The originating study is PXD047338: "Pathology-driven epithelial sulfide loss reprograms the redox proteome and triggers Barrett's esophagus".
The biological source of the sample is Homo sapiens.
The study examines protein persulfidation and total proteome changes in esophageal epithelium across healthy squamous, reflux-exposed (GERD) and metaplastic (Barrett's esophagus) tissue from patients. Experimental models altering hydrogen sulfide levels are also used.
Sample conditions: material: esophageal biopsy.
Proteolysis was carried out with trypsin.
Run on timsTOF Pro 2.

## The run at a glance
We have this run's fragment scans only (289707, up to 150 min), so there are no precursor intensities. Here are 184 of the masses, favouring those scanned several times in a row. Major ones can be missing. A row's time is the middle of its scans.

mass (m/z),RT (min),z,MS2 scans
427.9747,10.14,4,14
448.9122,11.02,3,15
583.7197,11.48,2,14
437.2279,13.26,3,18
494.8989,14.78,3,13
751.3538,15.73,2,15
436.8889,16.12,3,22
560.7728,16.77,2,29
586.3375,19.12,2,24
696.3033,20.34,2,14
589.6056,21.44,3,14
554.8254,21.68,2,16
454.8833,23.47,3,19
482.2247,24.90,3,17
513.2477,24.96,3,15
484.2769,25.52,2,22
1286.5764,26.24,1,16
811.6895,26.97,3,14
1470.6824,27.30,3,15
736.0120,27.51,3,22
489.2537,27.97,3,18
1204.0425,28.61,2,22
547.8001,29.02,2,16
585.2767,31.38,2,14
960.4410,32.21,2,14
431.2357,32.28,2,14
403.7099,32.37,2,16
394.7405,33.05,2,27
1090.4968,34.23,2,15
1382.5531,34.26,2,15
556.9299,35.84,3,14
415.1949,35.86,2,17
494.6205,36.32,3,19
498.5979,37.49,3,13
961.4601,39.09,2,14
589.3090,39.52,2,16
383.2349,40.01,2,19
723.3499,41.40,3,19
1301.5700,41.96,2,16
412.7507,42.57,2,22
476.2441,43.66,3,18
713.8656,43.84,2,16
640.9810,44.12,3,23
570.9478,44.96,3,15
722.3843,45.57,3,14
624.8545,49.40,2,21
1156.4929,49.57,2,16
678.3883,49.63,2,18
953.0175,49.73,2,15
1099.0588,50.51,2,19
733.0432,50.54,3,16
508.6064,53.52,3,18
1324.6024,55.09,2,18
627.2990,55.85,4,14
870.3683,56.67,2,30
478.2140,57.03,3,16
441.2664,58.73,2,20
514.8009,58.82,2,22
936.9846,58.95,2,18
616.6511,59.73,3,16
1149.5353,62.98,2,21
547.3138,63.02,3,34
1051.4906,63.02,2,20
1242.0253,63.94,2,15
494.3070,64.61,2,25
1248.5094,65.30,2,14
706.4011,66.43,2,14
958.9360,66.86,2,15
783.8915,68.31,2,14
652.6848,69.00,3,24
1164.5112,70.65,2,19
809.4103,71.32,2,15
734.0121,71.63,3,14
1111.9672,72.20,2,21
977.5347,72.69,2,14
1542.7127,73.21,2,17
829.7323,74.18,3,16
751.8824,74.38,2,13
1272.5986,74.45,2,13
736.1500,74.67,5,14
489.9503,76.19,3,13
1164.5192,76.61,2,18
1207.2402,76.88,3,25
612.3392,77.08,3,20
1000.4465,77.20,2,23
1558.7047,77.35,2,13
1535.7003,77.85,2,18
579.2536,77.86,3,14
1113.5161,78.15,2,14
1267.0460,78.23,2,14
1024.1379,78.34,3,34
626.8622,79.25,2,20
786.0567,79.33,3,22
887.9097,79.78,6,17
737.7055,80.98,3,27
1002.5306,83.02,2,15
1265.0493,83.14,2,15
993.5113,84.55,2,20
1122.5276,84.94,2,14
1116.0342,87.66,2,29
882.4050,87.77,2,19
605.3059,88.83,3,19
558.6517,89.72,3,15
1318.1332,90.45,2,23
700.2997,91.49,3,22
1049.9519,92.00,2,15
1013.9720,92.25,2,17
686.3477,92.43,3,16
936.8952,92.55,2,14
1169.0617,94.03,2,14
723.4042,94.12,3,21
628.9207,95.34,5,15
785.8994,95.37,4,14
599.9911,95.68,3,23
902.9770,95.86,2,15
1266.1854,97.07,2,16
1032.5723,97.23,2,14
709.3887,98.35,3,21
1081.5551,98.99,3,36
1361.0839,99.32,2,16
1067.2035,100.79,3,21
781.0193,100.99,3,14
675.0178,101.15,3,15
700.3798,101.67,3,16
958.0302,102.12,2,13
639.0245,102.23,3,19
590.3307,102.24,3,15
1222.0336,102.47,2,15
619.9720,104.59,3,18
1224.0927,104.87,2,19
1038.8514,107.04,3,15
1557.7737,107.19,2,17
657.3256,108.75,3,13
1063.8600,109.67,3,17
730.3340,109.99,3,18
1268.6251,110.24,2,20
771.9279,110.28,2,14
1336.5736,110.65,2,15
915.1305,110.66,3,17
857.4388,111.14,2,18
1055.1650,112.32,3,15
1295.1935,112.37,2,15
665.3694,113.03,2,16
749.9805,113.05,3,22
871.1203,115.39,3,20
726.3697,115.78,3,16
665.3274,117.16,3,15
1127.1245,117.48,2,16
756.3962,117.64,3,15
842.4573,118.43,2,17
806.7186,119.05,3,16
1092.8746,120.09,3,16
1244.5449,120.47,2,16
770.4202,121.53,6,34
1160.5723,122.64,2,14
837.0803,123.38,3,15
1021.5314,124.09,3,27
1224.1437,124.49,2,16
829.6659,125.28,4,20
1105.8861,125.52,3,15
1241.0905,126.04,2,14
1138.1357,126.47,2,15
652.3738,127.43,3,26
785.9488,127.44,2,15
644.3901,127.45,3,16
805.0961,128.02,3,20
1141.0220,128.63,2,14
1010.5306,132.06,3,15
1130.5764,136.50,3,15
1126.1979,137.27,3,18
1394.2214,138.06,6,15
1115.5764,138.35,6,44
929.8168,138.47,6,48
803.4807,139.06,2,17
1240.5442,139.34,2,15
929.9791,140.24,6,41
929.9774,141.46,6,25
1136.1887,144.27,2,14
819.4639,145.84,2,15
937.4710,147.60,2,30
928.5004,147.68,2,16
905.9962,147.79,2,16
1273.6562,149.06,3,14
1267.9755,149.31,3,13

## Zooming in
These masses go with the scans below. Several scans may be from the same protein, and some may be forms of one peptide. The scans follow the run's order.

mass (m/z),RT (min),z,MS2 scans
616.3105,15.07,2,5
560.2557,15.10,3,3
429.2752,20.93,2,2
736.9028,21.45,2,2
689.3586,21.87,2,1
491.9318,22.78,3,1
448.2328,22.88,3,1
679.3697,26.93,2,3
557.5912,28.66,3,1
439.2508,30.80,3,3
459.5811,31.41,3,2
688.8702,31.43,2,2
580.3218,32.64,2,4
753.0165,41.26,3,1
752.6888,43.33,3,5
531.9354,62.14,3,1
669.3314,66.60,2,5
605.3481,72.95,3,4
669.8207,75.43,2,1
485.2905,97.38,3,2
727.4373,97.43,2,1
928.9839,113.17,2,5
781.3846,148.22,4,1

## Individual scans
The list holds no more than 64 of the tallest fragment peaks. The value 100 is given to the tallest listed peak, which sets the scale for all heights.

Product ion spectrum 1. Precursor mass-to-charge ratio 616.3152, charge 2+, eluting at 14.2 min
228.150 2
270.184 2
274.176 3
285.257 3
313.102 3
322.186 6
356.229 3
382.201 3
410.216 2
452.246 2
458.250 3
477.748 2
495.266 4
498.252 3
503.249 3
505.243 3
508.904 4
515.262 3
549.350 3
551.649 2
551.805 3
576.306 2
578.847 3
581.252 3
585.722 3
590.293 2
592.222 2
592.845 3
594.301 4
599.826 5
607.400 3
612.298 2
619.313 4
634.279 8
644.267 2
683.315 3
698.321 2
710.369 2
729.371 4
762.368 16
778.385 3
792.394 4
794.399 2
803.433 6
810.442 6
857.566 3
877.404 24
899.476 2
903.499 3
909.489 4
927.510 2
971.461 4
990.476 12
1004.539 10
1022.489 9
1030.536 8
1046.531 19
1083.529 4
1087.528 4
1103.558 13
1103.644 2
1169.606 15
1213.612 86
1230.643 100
Ion assignments: y4 = 505.243, y5 +E = 634.279, y6 +K = 762.368, y7 +D = 877.404, y8 +I = 990.476, y9 +L = 1103.558, b4-H2O = 452.246, b6-NH3 = 710.369, b7-H2O = 810.442
Likeliest peptide: QLIDKETNDR
Estimated confidence: very strong
From: Desmoplakin (DSP, P15924)

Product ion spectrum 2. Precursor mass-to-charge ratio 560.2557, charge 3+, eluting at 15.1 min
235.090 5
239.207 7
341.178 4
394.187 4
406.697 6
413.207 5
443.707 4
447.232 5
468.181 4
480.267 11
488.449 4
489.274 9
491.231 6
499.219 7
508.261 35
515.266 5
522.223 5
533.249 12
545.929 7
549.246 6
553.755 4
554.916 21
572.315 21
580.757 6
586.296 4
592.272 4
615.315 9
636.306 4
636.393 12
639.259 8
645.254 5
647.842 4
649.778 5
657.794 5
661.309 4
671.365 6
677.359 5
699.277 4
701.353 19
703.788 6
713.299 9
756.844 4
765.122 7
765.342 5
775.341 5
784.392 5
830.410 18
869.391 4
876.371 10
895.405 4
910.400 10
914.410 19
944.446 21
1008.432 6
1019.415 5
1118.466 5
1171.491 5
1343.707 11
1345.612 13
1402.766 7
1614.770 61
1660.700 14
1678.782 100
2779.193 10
Ion assignments: y4 = 489.274, y5 +M(ox) = 636.306, y6 +E = 765.342, y8 +NE = 1008.432, y9 +Y = 1171.491, b4 = 508.261, b7 +YNE = 914.410, b8++ +E = 522.223, b10++ +M(ox)S = 639.259, y6-CH4SO = 701.353, y7-H2O = 876.371, y11-NH3++ = 703.788, b4-NH3 = 491.231, a4 = 480.267
Likeliest peptide: VRN(deam)HYNEEM(ox)SNLR
Estimated confidence: strong
From: Desmoplakin (DSP, P15924)

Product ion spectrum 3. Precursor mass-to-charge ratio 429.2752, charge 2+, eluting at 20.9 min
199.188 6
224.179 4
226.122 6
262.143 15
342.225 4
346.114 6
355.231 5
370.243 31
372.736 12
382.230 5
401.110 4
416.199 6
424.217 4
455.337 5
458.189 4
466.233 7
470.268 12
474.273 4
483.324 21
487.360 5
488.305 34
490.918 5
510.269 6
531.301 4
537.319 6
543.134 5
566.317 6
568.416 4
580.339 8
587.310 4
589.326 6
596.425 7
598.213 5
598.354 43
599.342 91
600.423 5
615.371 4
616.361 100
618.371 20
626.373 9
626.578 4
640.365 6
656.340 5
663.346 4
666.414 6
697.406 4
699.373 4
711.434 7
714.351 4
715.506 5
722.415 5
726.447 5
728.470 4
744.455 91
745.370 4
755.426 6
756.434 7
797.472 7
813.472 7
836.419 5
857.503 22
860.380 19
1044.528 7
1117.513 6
Ion assignments: y4 = 488.305, y5 +Q = 616.361, y6 +K = 744.455, y6++ = 372.736, b3 +LKQ = 370.243, b4 +L = 483.324, b6 +ID = 711.434, y5-H2O = 598.354, y5-NH3 = 599.342, y6-H2O = 726.447, int QLI = 355.231
Likeliest peptide: LKQLIDK
Estimated confidence: very strong
From: Desmoplakin (DSP, P15924)

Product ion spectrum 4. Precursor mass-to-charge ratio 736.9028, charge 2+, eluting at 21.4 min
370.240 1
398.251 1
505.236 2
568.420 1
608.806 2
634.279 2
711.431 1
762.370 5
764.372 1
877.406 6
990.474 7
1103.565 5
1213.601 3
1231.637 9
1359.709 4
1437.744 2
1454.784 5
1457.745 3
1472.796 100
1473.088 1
Compared with scan 1, the neutral mass is about 241.18 Da heavier. Recurring here: that scan's y4, y5, y6, y7, y8 and y9.
Ion assignments: y4 = 505.236, y5 +E = 634.279, y6 +K = 762.370, y7 +D = 877.406, y8 +I = 990.474, y9 +L = 1103.565, y10 +Q = 1231.637, y11 +K = 1359.709, b3 +LKQ = 370.240, b6 +LID = 711.431, y10-H2O = 1213.601, prec = 1472.796
Likeliest peptide: LKQLIDKETNDR
Estimated confidence: very strong
From: Desmoplakin (DSP, P15924)

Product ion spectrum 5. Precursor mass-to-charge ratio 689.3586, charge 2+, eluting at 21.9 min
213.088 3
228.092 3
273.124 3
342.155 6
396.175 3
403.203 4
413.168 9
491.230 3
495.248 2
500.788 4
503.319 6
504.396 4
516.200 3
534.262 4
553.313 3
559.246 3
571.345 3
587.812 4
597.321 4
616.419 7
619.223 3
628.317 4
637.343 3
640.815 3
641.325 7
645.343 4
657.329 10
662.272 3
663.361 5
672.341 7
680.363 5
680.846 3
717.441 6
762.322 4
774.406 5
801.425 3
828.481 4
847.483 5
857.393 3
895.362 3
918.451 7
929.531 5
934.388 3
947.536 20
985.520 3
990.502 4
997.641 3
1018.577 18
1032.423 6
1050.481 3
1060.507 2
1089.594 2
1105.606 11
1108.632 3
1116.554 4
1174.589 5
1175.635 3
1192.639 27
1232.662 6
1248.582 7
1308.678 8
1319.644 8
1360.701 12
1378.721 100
Ion assignments: y4 = 503.319, y6 +TI = 717.441, y8 +TE = 947.536, y9 +A = 1018.577, y10 +S = 1105.606, y10++ = 553.313, y11 +S = 1192.639, b3 +ANS = 273.124, b8 = 762.322, y7-H2O = 828.481, y8-H2O = 929.531, y9-H2O++ = 500.788, y11-H2O++ = 587.812, y12-NH3++ = 645.343, b9-H2O = 857.393, prec-H2O++ = 680.363, prec-NH3++ = 680.846
Likeliest peptide: ANSSATETIN(deam)KLK
Estimated confidence: weak
From: Desmoplakin (DSP, P15924), if the peptide is right

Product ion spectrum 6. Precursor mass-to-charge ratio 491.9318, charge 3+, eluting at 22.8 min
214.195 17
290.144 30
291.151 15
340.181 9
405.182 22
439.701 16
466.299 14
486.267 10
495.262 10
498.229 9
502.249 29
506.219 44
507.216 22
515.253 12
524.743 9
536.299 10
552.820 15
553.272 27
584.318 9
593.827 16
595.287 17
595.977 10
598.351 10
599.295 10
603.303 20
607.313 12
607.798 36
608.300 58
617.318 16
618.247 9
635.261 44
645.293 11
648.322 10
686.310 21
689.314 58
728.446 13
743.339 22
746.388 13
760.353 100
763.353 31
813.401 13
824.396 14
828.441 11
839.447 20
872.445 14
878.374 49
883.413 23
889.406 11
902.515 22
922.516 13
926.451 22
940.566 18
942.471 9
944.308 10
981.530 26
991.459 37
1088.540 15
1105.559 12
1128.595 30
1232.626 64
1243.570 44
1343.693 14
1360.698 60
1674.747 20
Against scan 4, the neutral mass is about 0.98 Da heavier. Moved by the same mass: scan 4's y4 to 506.219, y5 to 635.261, y6 to 763.353, y7 to 878.374, y8 to 991.459.
Ion assignments: y2 +DR = 290.144, y4 +TN(deam) = 506.219, y5 +E = 635.261, y6 +K = 763.353, y7 +D = 878.374, y7++ = 439.701, y8 +I = 991.459, y10 +QL = 1232.626, y11 +K = 1360.698, y10-H2O++ = 607.798, y10-NH3++ = 608.300, y11-NH3 = 1343.693, b4-NH3 = 466.299, b10-NH3++ = 584.318, a2 = 214.195, prec-NH3+++ = 486.267
Likeliest peptide: LKQLIDKETN(deam)DR
Estimated confidence: strong
From: Desmoplakin (DSP, P15924)

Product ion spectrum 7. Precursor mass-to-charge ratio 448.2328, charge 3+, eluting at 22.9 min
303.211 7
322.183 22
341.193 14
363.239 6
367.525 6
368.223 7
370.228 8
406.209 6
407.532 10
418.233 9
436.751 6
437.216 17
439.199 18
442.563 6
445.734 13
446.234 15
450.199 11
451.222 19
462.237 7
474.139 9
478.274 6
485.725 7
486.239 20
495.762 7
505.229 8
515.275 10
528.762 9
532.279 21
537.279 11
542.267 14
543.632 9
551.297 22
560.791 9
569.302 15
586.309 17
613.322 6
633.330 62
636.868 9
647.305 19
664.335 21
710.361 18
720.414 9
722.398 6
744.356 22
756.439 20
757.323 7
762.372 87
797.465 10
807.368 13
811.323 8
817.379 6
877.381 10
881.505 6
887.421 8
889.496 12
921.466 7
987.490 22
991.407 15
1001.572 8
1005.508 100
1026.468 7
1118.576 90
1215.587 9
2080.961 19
Ion assignments: y2 +RK = 303.211, y3 +D = 418.233, y4 +N = 532.279, y5 +T = 633.330, y6 +E = 762.372, y7++ +K = 445.734, y8 +D = 1005.508, y9 +I = 1118.576, b6 = 710.361, b7++ +T = 406.209, y6-H2O = 744.356, y7-NH3++ = 437.216, y8-H2O = 987.490, prec-NH3+++ = 442.563
Likeliest peptide: (pyro)-QLIDKETNDRK
Estimated confidence: very strong
From: Desmoplakin (DSP, P15924)

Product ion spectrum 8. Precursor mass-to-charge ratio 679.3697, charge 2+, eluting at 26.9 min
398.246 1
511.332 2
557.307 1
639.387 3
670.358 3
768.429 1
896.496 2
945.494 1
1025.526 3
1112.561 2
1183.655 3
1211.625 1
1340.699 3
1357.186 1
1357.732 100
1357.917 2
Ion assignments: b3 +RQL = 398.246, b4 +L = 511.332, b5 +Q = 639.387, b6 +E = 768.429, b7 +Q = 896.496, b8 +E = 1025.526, b9 +S = 1112.561, b10 +V = 1211.625, prec-H2O++ = 670.358, prec = 1357.732
Likeliest peptide: RQLLQEQESVK
Estimated confidence: very strong
From: Desmoplakin (DSP, P15924)

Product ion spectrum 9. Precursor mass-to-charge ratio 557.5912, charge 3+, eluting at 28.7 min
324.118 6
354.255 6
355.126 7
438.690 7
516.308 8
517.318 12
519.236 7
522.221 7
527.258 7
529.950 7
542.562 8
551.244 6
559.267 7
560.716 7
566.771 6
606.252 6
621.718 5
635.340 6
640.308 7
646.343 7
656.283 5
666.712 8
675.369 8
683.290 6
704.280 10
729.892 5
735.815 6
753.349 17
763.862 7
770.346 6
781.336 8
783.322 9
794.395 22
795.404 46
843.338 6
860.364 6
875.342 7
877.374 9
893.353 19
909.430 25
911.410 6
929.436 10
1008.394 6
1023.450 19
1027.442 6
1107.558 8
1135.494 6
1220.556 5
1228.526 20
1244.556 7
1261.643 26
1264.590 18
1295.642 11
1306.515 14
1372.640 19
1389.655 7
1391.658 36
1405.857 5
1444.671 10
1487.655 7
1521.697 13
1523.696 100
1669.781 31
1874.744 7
Ion assignments: y4 = 516.308, y6 +YD = 794.395, y7 +D = 909.430, y8 +N = 1023.450, y10++ +QK = 640.308, y12 +DQ(deam) = 1523.696, b7 = 877.374, y11-NH3 = 1391.658, y12-H2O++ = 753.349
Likeliest peptide: FDQ(deam)QKNDYDQLQK
Estimated confidence: very weak
Not ruled out: FDQQ(deam)KNDYDQLQK (very weak); FDQQKNDYDQLQK at M+1 (very weak)
From: Desmoplakin (DSP, P15924), if the peptide is right

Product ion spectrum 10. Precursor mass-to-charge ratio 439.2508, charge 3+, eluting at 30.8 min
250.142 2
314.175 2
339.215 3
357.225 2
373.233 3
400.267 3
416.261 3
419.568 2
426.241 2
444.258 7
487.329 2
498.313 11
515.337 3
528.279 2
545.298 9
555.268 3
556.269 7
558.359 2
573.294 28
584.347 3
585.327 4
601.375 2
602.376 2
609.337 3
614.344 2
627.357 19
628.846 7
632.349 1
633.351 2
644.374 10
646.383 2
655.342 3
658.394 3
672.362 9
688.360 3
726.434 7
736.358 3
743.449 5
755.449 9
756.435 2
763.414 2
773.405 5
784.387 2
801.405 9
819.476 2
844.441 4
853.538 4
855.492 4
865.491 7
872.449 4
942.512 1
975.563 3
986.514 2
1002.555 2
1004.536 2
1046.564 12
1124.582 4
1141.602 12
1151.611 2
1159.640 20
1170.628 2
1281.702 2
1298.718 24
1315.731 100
Ion assignments: y4 = 515.337, y5 +E = 644.374, y6 +V = 743.449, y9 +SSE = 1046.564, y10 +L = 1159.640, b3 +RLS = 357.225, b4 +S = 444.258, b5 +E = 573.294, b6 +V = 672.362, b7 +E = 801.405, b8 +A = 872.449, y4-NH3 = 498.313, y5-NH3 = 627.357, y6-NH3 = 726.434, y8-NH3 = 942.512, b3-H2O = 339.215, b4-H2O = 426.241, b5-NH3 = 556.269, b6-NH3 = 655.342, b7-NH3 = 784.387, a4 = 416.261, a5 = 545.298, prec = 1315.731
Likeliest peptide: RLSSEVEALRR
Estimated confidence: very strong
From: Desmoplakin (DSP, P15924)

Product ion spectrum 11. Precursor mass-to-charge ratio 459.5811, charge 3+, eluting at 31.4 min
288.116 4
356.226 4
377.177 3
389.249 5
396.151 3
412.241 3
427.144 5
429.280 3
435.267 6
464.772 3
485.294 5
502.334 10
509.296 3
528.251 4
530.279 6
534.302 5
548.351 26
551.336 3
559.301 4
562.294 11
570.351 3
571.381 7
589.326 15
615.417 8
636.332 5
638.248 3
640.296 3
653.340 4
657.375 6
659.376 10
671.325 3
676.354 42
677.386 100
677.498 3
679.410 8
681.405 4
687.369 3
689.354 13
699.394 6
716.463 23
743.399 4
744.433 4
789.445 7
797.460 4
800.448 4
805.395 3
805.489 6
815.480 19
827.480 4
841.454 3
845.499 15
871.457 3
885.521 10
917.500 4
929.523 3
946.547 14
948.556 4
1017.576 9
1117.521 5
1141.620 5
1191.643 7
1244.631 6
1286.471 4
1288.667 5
Ion assignments: y4 = 502.334, y5 +I = 615.417, y6 +T = 716.463, y7 +E = 845.499, y8 +T = 946.547, y9 +A = 1017.576, y9++ = 509.296, y11 +SS = 1191.643, y12++ +N = 653.340, b11 = 1117.521, y4-NH3 = 485.294, y7-H2O = 827.480, y8-NH3 = 929.523, y8-H2O++ = 464.772, y12-NH3 = 1288.667
Likeliest peptide: ANSSATETINKLK
Estimated confidence: very strong
From: Desmoplakin (DSP, P15924)

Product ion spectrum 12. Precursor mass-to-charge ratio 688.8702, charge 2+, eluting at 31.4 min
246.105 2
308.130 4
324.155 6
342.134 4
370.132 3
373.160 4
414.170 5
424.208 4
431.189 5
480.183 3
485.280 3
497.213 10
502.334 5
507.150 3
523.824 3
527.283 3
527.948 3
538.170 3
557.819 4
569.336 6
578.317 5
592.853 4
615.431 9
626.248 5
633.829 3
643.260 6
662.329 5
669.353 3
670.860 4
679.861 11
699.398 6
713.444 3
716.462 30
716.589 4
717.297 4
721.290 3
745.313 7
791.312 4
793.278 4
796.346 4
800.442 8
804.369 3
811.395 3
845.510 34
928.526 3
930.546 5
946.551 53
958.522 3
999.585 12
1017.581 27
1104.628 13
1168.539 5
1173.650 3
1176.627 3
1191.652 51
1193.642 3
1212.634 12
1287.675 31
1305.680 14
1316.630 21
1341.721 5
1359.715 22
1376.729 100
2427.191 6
Same neutral mass as scan 11, at another charge and at about the same time. Shared peaks include scan 11's y4, y5, y6, y7, y8, y9 and y11.
Ion assignments: y4 = 502.334, y5 +I = 615.431, y6 +T = 716.462, y7 +E = 845.510, y8 +T = 946.551, y9 +A = 1017.581, y10 +S = 1104.628, y11 +S = 1191.652, y12 +N = 1305.680, b5 = 431.189, y9-H2O = 999.585, y11-H2O = 1173.650, y12-H2O = 1287.675, b4-H2O = 342.134, b5-NH3 = 414.170, b7-H2O = 643.260, b8-NH3 = 745.313, b12-H2O = 1212.634, prec-H2O++ = 679.861, prec = 1376.729
Likeliest peptide: ANSSATETINKLK
Estimated confidence: very strong
From: Desmoplakin (DSP, P15924)

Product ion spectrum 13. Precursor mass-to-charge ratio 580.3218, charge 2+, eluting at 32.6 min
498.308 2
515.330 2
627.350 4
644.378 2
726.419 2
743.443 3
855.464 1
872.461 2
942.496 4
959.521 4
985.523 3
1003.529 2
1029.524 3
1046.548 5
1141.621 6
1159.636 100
Relative to scan 10, the neutral mass is about 156.10 Da lighter. Recurring here: scan 10's y5, y6 and y9.
Ion assignments: y5 = 644.378, y6 +V = 743.443, y8 +SE = 959.521, y9 +S = 1046.548, b9 = 985.523, y4-NH3 = 498.308, y5-NH3 = 627.350, y6-NH3 = 726.419, y7-NH3 = 855.464, y8-NH3 = 942.496, y9-NH3 = 1029.524, prec = 1159.636
Likeliest peptide: LSSEVEALRR
Estimated confidence: very strong
From: Desmoplakin (DSP, P15924)

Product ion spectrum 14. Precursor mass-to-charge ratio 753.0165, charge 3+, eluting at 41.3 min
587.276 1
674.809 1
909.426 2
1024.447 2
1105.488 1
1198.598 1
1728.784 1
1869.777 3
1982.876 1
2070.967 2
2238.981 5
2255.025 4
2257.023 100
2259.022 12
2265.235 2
Ion assignments: y7 = 909.426, y8 +N(deam) = 1024.447, b5 = 587.276, b9 = 1105.488, b11++ +KN(deam) = 674.809, b15 = 1869.777, b16 +L = 1982.876, prec = 2257.023
Likeliest peptide: SVEDRFDQQKN(deam)DYDQLQK
Estimated confidence: strong
From: Desmoplakin (DSP, P15924)

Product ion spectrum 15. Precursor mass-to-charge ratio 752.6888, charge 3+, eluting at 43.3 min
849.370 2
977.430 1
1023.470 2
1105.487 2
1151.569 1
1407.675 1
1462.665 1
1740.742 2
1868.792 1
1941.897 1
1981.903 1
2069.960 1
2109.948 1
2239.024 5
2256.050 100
Relative to scan 14, the neutral mass is about 0.98 Da lighter. Shared peaks include scan 14's b9. Moved by the same mass: that scan's b15 to 1868.792, b16 to 1981.903, y8 to 1023.470.
Ion assignments: y8 = 1023.470, y9 +K = 1151.569, y11 +QQ = 1407.675, y16 = 2069.960, b7 = 849.370, b8 +Q = 977.430, b9 +Q = 1105.487, b12 +KND = 1462.665, b14 +YD = 1740.742, b15 +Q = 1868.792, b16 +L = 1981.903, b17 +Q = 2109.948, prec = 2256.050
Likeliest peptide: SVEDRFDQQKNDYDQLQK
Estimated confidence: strong
From: Desmoplakin (DSP, P15924)

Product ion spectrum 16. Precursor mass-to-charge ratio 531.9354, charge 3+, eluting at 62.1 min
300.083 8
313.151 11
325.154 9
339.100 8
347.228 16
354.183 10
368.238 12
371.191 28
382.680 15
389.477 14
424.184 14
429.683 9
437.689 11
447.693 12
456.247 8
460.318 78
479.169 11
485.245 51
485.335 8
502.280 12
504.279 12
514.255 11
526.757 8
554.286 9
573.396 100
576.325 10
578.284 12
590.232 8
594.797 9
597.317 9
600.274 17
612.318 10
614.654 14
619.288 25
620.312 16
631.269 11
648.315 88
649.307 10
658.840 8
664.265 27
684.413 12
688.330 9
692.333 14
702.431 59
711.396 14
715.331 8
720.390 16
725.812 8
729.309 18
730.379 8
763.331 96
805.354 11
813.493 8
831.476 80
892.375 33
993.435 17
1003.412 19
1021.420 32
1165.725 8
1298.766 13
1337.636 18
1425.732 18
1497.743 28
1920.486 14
Ion assignments: y3 +SLK = 347.228, y4 +I = 460.318, y5 +I = 573.396, y6 +E = 702.431, y7 +E = 831.476, b4 = 485.245, b5 +Y = 648.315, b6 +D = 763.331, b7 +E = 892.375, b8 +E = 1021.420, b7-H2O++ = 437.689, b8-H2O = 1003.412, a5 = 620.312
Likeliest peptide: VRNN(deam)YDEEIISLK
Estimated confidence: weak
Not ruled out: VRN(deam)NYDEEIISLK (weak)
From: Desmoplakin (DSP, P15924)

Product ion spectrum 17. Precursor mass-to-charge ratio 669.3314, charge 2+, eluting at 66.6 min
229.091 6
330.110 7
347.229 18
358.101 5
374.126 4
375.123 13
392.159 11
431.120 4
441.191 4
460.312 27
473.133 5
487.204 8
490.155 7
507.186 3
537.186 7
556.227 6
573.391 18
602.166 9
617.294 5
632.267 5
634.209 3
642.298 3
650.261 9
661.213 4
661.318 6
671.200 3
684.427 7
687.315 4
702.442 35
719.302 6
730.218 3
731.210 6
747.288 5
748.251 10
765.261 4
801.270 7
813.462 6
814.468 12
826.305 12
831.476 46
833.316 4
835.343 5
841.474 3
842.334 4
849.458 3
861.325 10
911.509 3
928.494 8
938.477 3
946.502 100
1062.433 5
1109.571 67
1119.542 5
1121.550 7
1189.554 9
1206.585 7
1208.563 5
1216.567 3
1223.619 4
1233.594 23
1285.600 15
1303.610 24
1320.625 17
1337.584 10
Ion assignments: y3 +SLK = 347.229, y4 +I = 460.312, y5 +I = 573.391, y6 +E = 702.442, y7 +E = 831.476, y8 +D = 946.502, y9 +Y = 1109.571, y10 +N = 1223.619, b2 +NN = 229.091, b3 +Y = 392.159, b4 +D = 507.186, b6 +EE = 765.261, y6-H2O = 684.427, y7-H2O = 813.462, y7-NH3 = 814.468, y8-H2O = 928.494, y10-NH3 = 1206.585, b3-NH3 = 375.123, b4-NH3 = 490.155, b6-NH3 = 748.251, b7-NH3 = 861.325, int DEEI = 487.204, int YDEE = 537.186
Likeliest peptide: NNYDEEIISLK
Estimated confidence: very strong
From: Desmoplakin (DSP, P15924)

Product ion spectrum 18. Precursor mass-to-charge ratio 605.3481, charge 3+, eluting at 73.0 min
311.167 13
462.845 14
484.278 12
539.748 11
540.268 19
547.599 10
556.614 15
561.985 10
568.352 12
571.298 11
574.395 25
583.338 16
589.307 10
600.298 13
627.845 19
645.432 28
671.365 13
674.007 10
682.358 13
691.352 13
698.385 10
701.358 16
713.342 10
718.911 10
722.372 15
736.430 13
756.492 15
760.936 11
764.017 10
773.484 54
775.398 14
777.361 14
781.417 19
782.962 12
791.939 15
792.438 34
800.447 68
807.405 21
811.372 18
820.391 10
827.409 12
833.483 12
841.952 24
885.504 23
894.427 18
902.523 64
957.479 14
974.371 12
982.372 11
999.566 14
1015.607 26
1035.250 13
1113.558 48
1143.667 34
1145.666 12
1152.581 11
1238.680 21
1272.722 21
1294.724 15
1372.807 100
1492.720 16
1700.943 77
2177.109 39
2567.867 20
Ion assignments: y5 = 574.395, y6 +A = 645.432, y7 +Q = 773.484, y8 +E = 902.523, y9 +L = 1015.607, y10 +Q = 1143.667, y14++ = 800.447, y15 +T = 1700.943, b6 = 671.365, y8-NH3 = 885.504, y11-NH3++ = 627.845, y14-NH3++ = 791.939, b3-H2O = 311.167, b7-H2O = 781.417, b10-NH3 = 1152.581
Likeliest peptide: ITNLTQQLEQASIVKK
Estimated confidence: very strong
From: Desmoplakin (DSP, P15924)

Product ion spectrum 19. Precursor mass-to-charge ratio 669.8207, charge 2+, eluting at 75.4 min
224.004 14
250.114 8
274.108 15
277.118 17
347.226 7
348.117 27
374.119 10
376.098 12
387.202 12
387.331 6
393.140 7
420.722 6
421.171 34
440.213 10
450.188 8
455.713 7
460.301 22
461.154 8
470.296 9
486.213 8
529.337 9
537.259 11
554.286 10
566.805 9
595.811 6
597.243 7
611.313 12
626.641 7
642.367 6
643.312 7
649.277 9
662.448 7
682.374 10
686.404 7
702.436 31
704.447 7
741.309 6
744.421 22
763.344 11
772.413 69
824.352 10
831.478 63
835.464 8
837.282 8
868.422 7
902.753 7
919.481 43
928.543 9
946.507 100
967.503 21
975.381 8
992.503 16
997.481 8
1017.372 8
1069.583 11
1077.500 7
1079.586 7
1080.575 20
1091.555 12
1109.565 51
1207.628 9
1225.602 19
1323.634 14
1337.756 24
Against scan 17, the neutral mass is about 0.98 Da heavier. The peaks in common include scan 17's y3, y6, y7, y8 and y9. Moved by the same mass: that scan's b3 to 393.140.
Ion assignments: y3 +SLK = 347.226, y6 +EII = 702.436, y7 +E = 831.478, y8 +D = 946.507, y9 +Y = 1109.565, b3 +NN(deam)Y = 393.140, y9-H2O = 1091.555, b8-NH3 = 975.381, int DEE = 374.119
Likeliest peptide: NN(deam)YDEEIISLK
Estimated confidence: moderate
Not ruled out: N(deam)NYDEEIISLK (very weak)
From: Desmoplakin (DSP, P15924)

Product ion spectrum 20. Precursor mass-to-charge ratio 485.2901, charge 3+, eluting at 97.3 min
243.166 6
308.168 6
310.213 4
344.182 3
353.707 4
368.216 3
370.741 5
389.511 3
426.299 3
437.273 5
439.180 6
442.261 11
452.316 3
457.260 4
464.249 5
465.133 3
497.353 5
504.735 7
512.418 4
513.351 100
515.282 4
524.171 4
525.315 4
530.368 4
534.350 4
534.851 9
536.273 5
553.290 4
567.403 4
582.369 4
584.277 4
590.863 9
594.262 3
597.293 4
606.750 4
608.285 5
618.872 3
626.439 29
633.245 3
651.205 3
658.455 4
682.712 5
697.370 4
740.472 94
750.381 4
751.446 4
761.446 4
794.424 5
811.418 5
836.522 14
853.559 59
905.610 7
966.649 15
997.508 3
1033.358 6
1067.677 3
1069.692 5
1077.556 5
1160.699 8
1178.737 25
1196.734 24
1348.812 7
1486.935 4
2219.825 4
Ion assignments: y4 = 513.351, y5 +I = 626.439, y6 +N = 740.472, y6++ = 370.741, y7 +L = 853.559, y8 +L = 966.649, y9 +T = 1067.677, y9++ = 534.350, y10 +E = 1196.734, y7-NH3 = 836.522, y10-H2O = 1178.737, y12-H2O = 1348.812, b8-NH3 = 811.418, int LET = 344.182
Likeliest peptide: SGLETLLNIPIKR
Estimated confidence: very strong
From: Desmoplakin (DSP, P15924)

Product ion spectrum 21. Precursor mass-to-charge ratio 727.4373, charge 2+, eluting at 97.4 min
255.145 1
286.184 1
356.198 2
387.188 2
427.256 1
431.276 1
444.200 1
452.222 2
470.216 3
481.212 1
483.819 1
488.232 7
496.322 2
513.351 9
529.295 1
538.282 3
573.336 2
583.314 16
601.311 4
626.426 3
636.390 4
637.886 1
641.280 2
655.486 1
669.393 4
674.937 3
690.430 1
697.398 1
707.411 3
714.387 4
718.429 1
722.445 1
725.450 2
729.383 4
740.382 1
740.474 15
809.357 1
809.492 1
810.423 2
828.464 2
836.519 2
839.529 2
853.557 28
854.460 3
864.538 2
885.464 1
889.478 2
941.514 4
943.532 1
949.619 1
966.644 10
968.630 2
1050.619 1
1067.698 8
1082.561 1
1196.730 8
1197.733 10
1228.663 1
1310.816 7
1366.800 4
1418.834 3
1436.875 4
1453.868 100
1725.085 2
Same neutral mass as scan 20, at another charge and at about the same time. The peaks in common include scan 20's y4, y5, y6, y7, y8, y9 and y10.
Ion assignments: y4 = 513.351, y5 +I = 626.426, y6 +N = 740.474, y7 +L = 853.557, y8 +L = 966.644, y8++ = 483.819, y9 +T = 1067.698, y10 +E = 1196.730, b4 = 387.188, b5 +T = 488.232, b6 +L = 601.311, b7 +L = 714.387, b9 +NI = 941.514, y2-NH3 = 286.184, y4-NH3 = 496.322, y7-NH3 = 836.519, y8-NH3 = 949.619, b5-H2O = 470.216, b6-H2O = 583.314, b8-H2O = 810.423, prec-H2O++ = 718.429, prec = 1453.868, y10 iso1 = 1197.733
Likeliest peptide: SGLETLLNIPIKR
Estimated confidence: very strong
From: Desmoplakin (DSP, P15924)

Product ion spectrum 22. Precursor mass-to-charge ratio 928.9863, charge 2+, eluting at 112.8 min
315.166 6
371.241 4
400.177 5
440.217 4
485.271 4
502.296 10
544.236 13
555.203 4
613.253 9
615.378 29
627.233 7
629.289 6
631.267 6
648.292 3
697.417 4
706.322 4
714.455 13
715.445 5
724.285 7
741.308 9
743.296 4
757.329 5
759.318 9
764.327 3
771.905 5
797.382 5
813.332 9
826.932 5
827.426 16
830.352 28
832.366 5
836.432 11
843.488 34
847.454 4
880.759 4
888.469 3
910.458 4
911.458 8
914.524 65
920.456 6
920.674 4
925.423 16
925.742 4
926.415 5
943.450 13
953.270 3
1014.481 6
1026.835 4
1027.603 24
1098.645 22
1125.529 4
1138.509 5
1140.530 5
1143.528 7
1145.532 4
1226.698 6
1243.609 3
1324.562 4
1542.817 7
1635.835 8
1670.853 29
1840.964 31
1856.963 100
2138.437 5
Ion assignments: y4 = 502.296, y5 +L = 615.378, y6 +V = 714.455, y7 +E = 843.488, y8 +A = 914.524, y9 +I = 1027.603, y10 +A = 1098.645, y11 +Q = 1226.698, y14 +NDS = 1542.817, y14++ = 771.905, y15 +Q = 1670.853, b3 +SVQ = 315.166, b5 +ND = 544.236, b6 +S = 631.267, b7 +Q = 759.318, b8 +A = 830.352, b9 +I = 943.450, b10 +A = 1014.481, b11 +E = 1143.528, y4-NH3 = 485.271, y6-NH3 = 697.417, y15-H2O++ = 826.932, y15-NH3++ = 827.426, b6-H2O = 613.253, b7-H2O = 741.308, b8-NH3 = 813.332, b9-H2O = 925.423, b9-NH3 = 926.415, b11-H2O = 1125.529, prec-NH3++ = 920.456, prec = 1856.963
Likeliest peptide: SVQNDSQAIAEVLNQLK
Estimated confidence: very strong
From: Desmoplakin (DSP, P15924)

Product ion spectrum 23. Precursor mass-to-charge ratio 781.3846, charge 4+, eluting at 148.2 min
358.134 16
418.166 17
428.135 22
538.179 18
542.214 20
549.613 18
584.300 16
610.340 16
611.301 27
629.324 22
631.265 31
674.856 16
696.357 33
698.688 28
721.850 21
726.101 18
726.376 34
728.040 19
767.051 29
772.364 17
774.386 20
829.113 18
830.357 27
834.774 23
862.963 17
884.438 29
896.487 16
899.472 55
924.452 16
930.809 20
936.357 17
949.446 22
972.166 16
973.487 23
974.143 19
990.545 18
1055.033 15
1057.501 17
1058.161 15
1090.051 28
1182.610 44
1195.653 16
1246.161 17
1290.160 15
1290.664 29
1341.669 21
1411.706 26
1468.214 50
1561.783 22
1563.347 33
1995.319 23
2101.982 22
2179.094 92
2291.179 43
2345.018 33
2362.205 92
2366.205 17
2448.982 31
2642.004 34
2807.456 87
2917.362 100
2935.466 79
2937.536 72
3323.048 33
Ion assignments: y12 = 1411.706, y15++ +N(deam)QL = 884.438, y18++ +EVL = 1055.033, y21++ +AIA = 1182.610, y23++ +SQ = 1290.160, b6 = 631.265, b8 +QA = 830.357, b19 = 2101.982, y23++ iso1 = 1290.664
Likeliest peptide: SVQNDSQAIAEVLN(deam)QLKDM(ox)LANFRGSEK
Estimated confidence: weak
Not ruled out: SVQNDSQAIAEVLNQ(deam)LKDM(ox)LANFRGSEK (very weak); SVQNDSQAIAEVLNQLKDM(ox)LAN(deam)FRGSEK (very weak)
From: Desmoplakin (DSP, P15924), if the peptide is right

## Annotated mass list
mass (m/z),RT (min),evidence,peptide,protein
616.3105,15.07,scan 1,QLIDKETNDR,DSP
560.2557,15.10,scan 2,VRN(deam)HYNEEM(ox)SNLR,DSP
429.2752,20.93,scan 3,LKQLIDK,DSP
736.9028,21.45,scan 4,LKQLIDKETNDR,DSP
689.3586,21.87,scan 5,ANSSATETIN(deam)KLK (uncertain),"DSP, if the peptide is right"
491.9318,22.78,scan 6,LKQLIDKETN(deam)DR,DSP
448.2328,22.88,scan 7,(pyro)-QLIDKETNDRK,DSP
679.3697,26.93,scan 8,RQLLQEQESVK,DSP
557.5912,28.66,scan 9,FDQ(deam)QKNDYDQLQK (only a guess),"DSP, if the peptide is right"
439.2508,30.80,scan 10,RLSSEVEALRR,DSP
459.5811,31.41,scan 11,ANSSATETINKLK,DSP
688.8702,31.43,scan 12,ANSSATETINKLK,DSP
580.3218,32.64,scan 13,LSSEVEALRR,DSP
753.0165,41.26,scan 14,SVEDRFDQQKN(deam)DYDQLQK,DSP
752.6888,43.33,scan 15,SVEDRFDQQKNDYDQLQK,DSP
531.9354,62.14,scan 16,VRNN(deam)YDEEIISLK (site uncertain),DSP
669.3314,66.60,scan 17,NNYDEEIISLK,DSP
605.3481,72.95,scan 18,ITNLTQQLEQASIVKK,DSP
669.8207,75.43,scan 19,NN(deam)YDEEIISLK (site uncertain),DSP
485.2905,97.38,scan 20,SGLETLLNIPIKR,DSP
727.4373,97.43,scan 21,SGLETLLNIPIKR,DSP
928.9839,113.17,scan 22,SVQNDSQAIAEVLNQLK,DSP
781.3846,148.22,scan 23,SVQNDSQAIAEVLN(deam)QLKDM(ox)LANFRGSEK (uncertain),"DSP, if the peptide is right"

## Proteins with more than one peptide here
- Scans 1, 2, 3, 4, 6, 7, 8, 10, 11, 12, 13, 14, 15, 16, 17, 18, 19, 20, 21 and 22: 15 peptides of Desmoplakin (DSP, P15924). These scans cover residues 711-727, 970-982, 1127-1144, 1195-1207, 1351-1363, 1486-1498, 1517-1529, 1612-1627 and 1656-1676 of its 2871 residues. Scans 5, 9 and 23 may belong here too.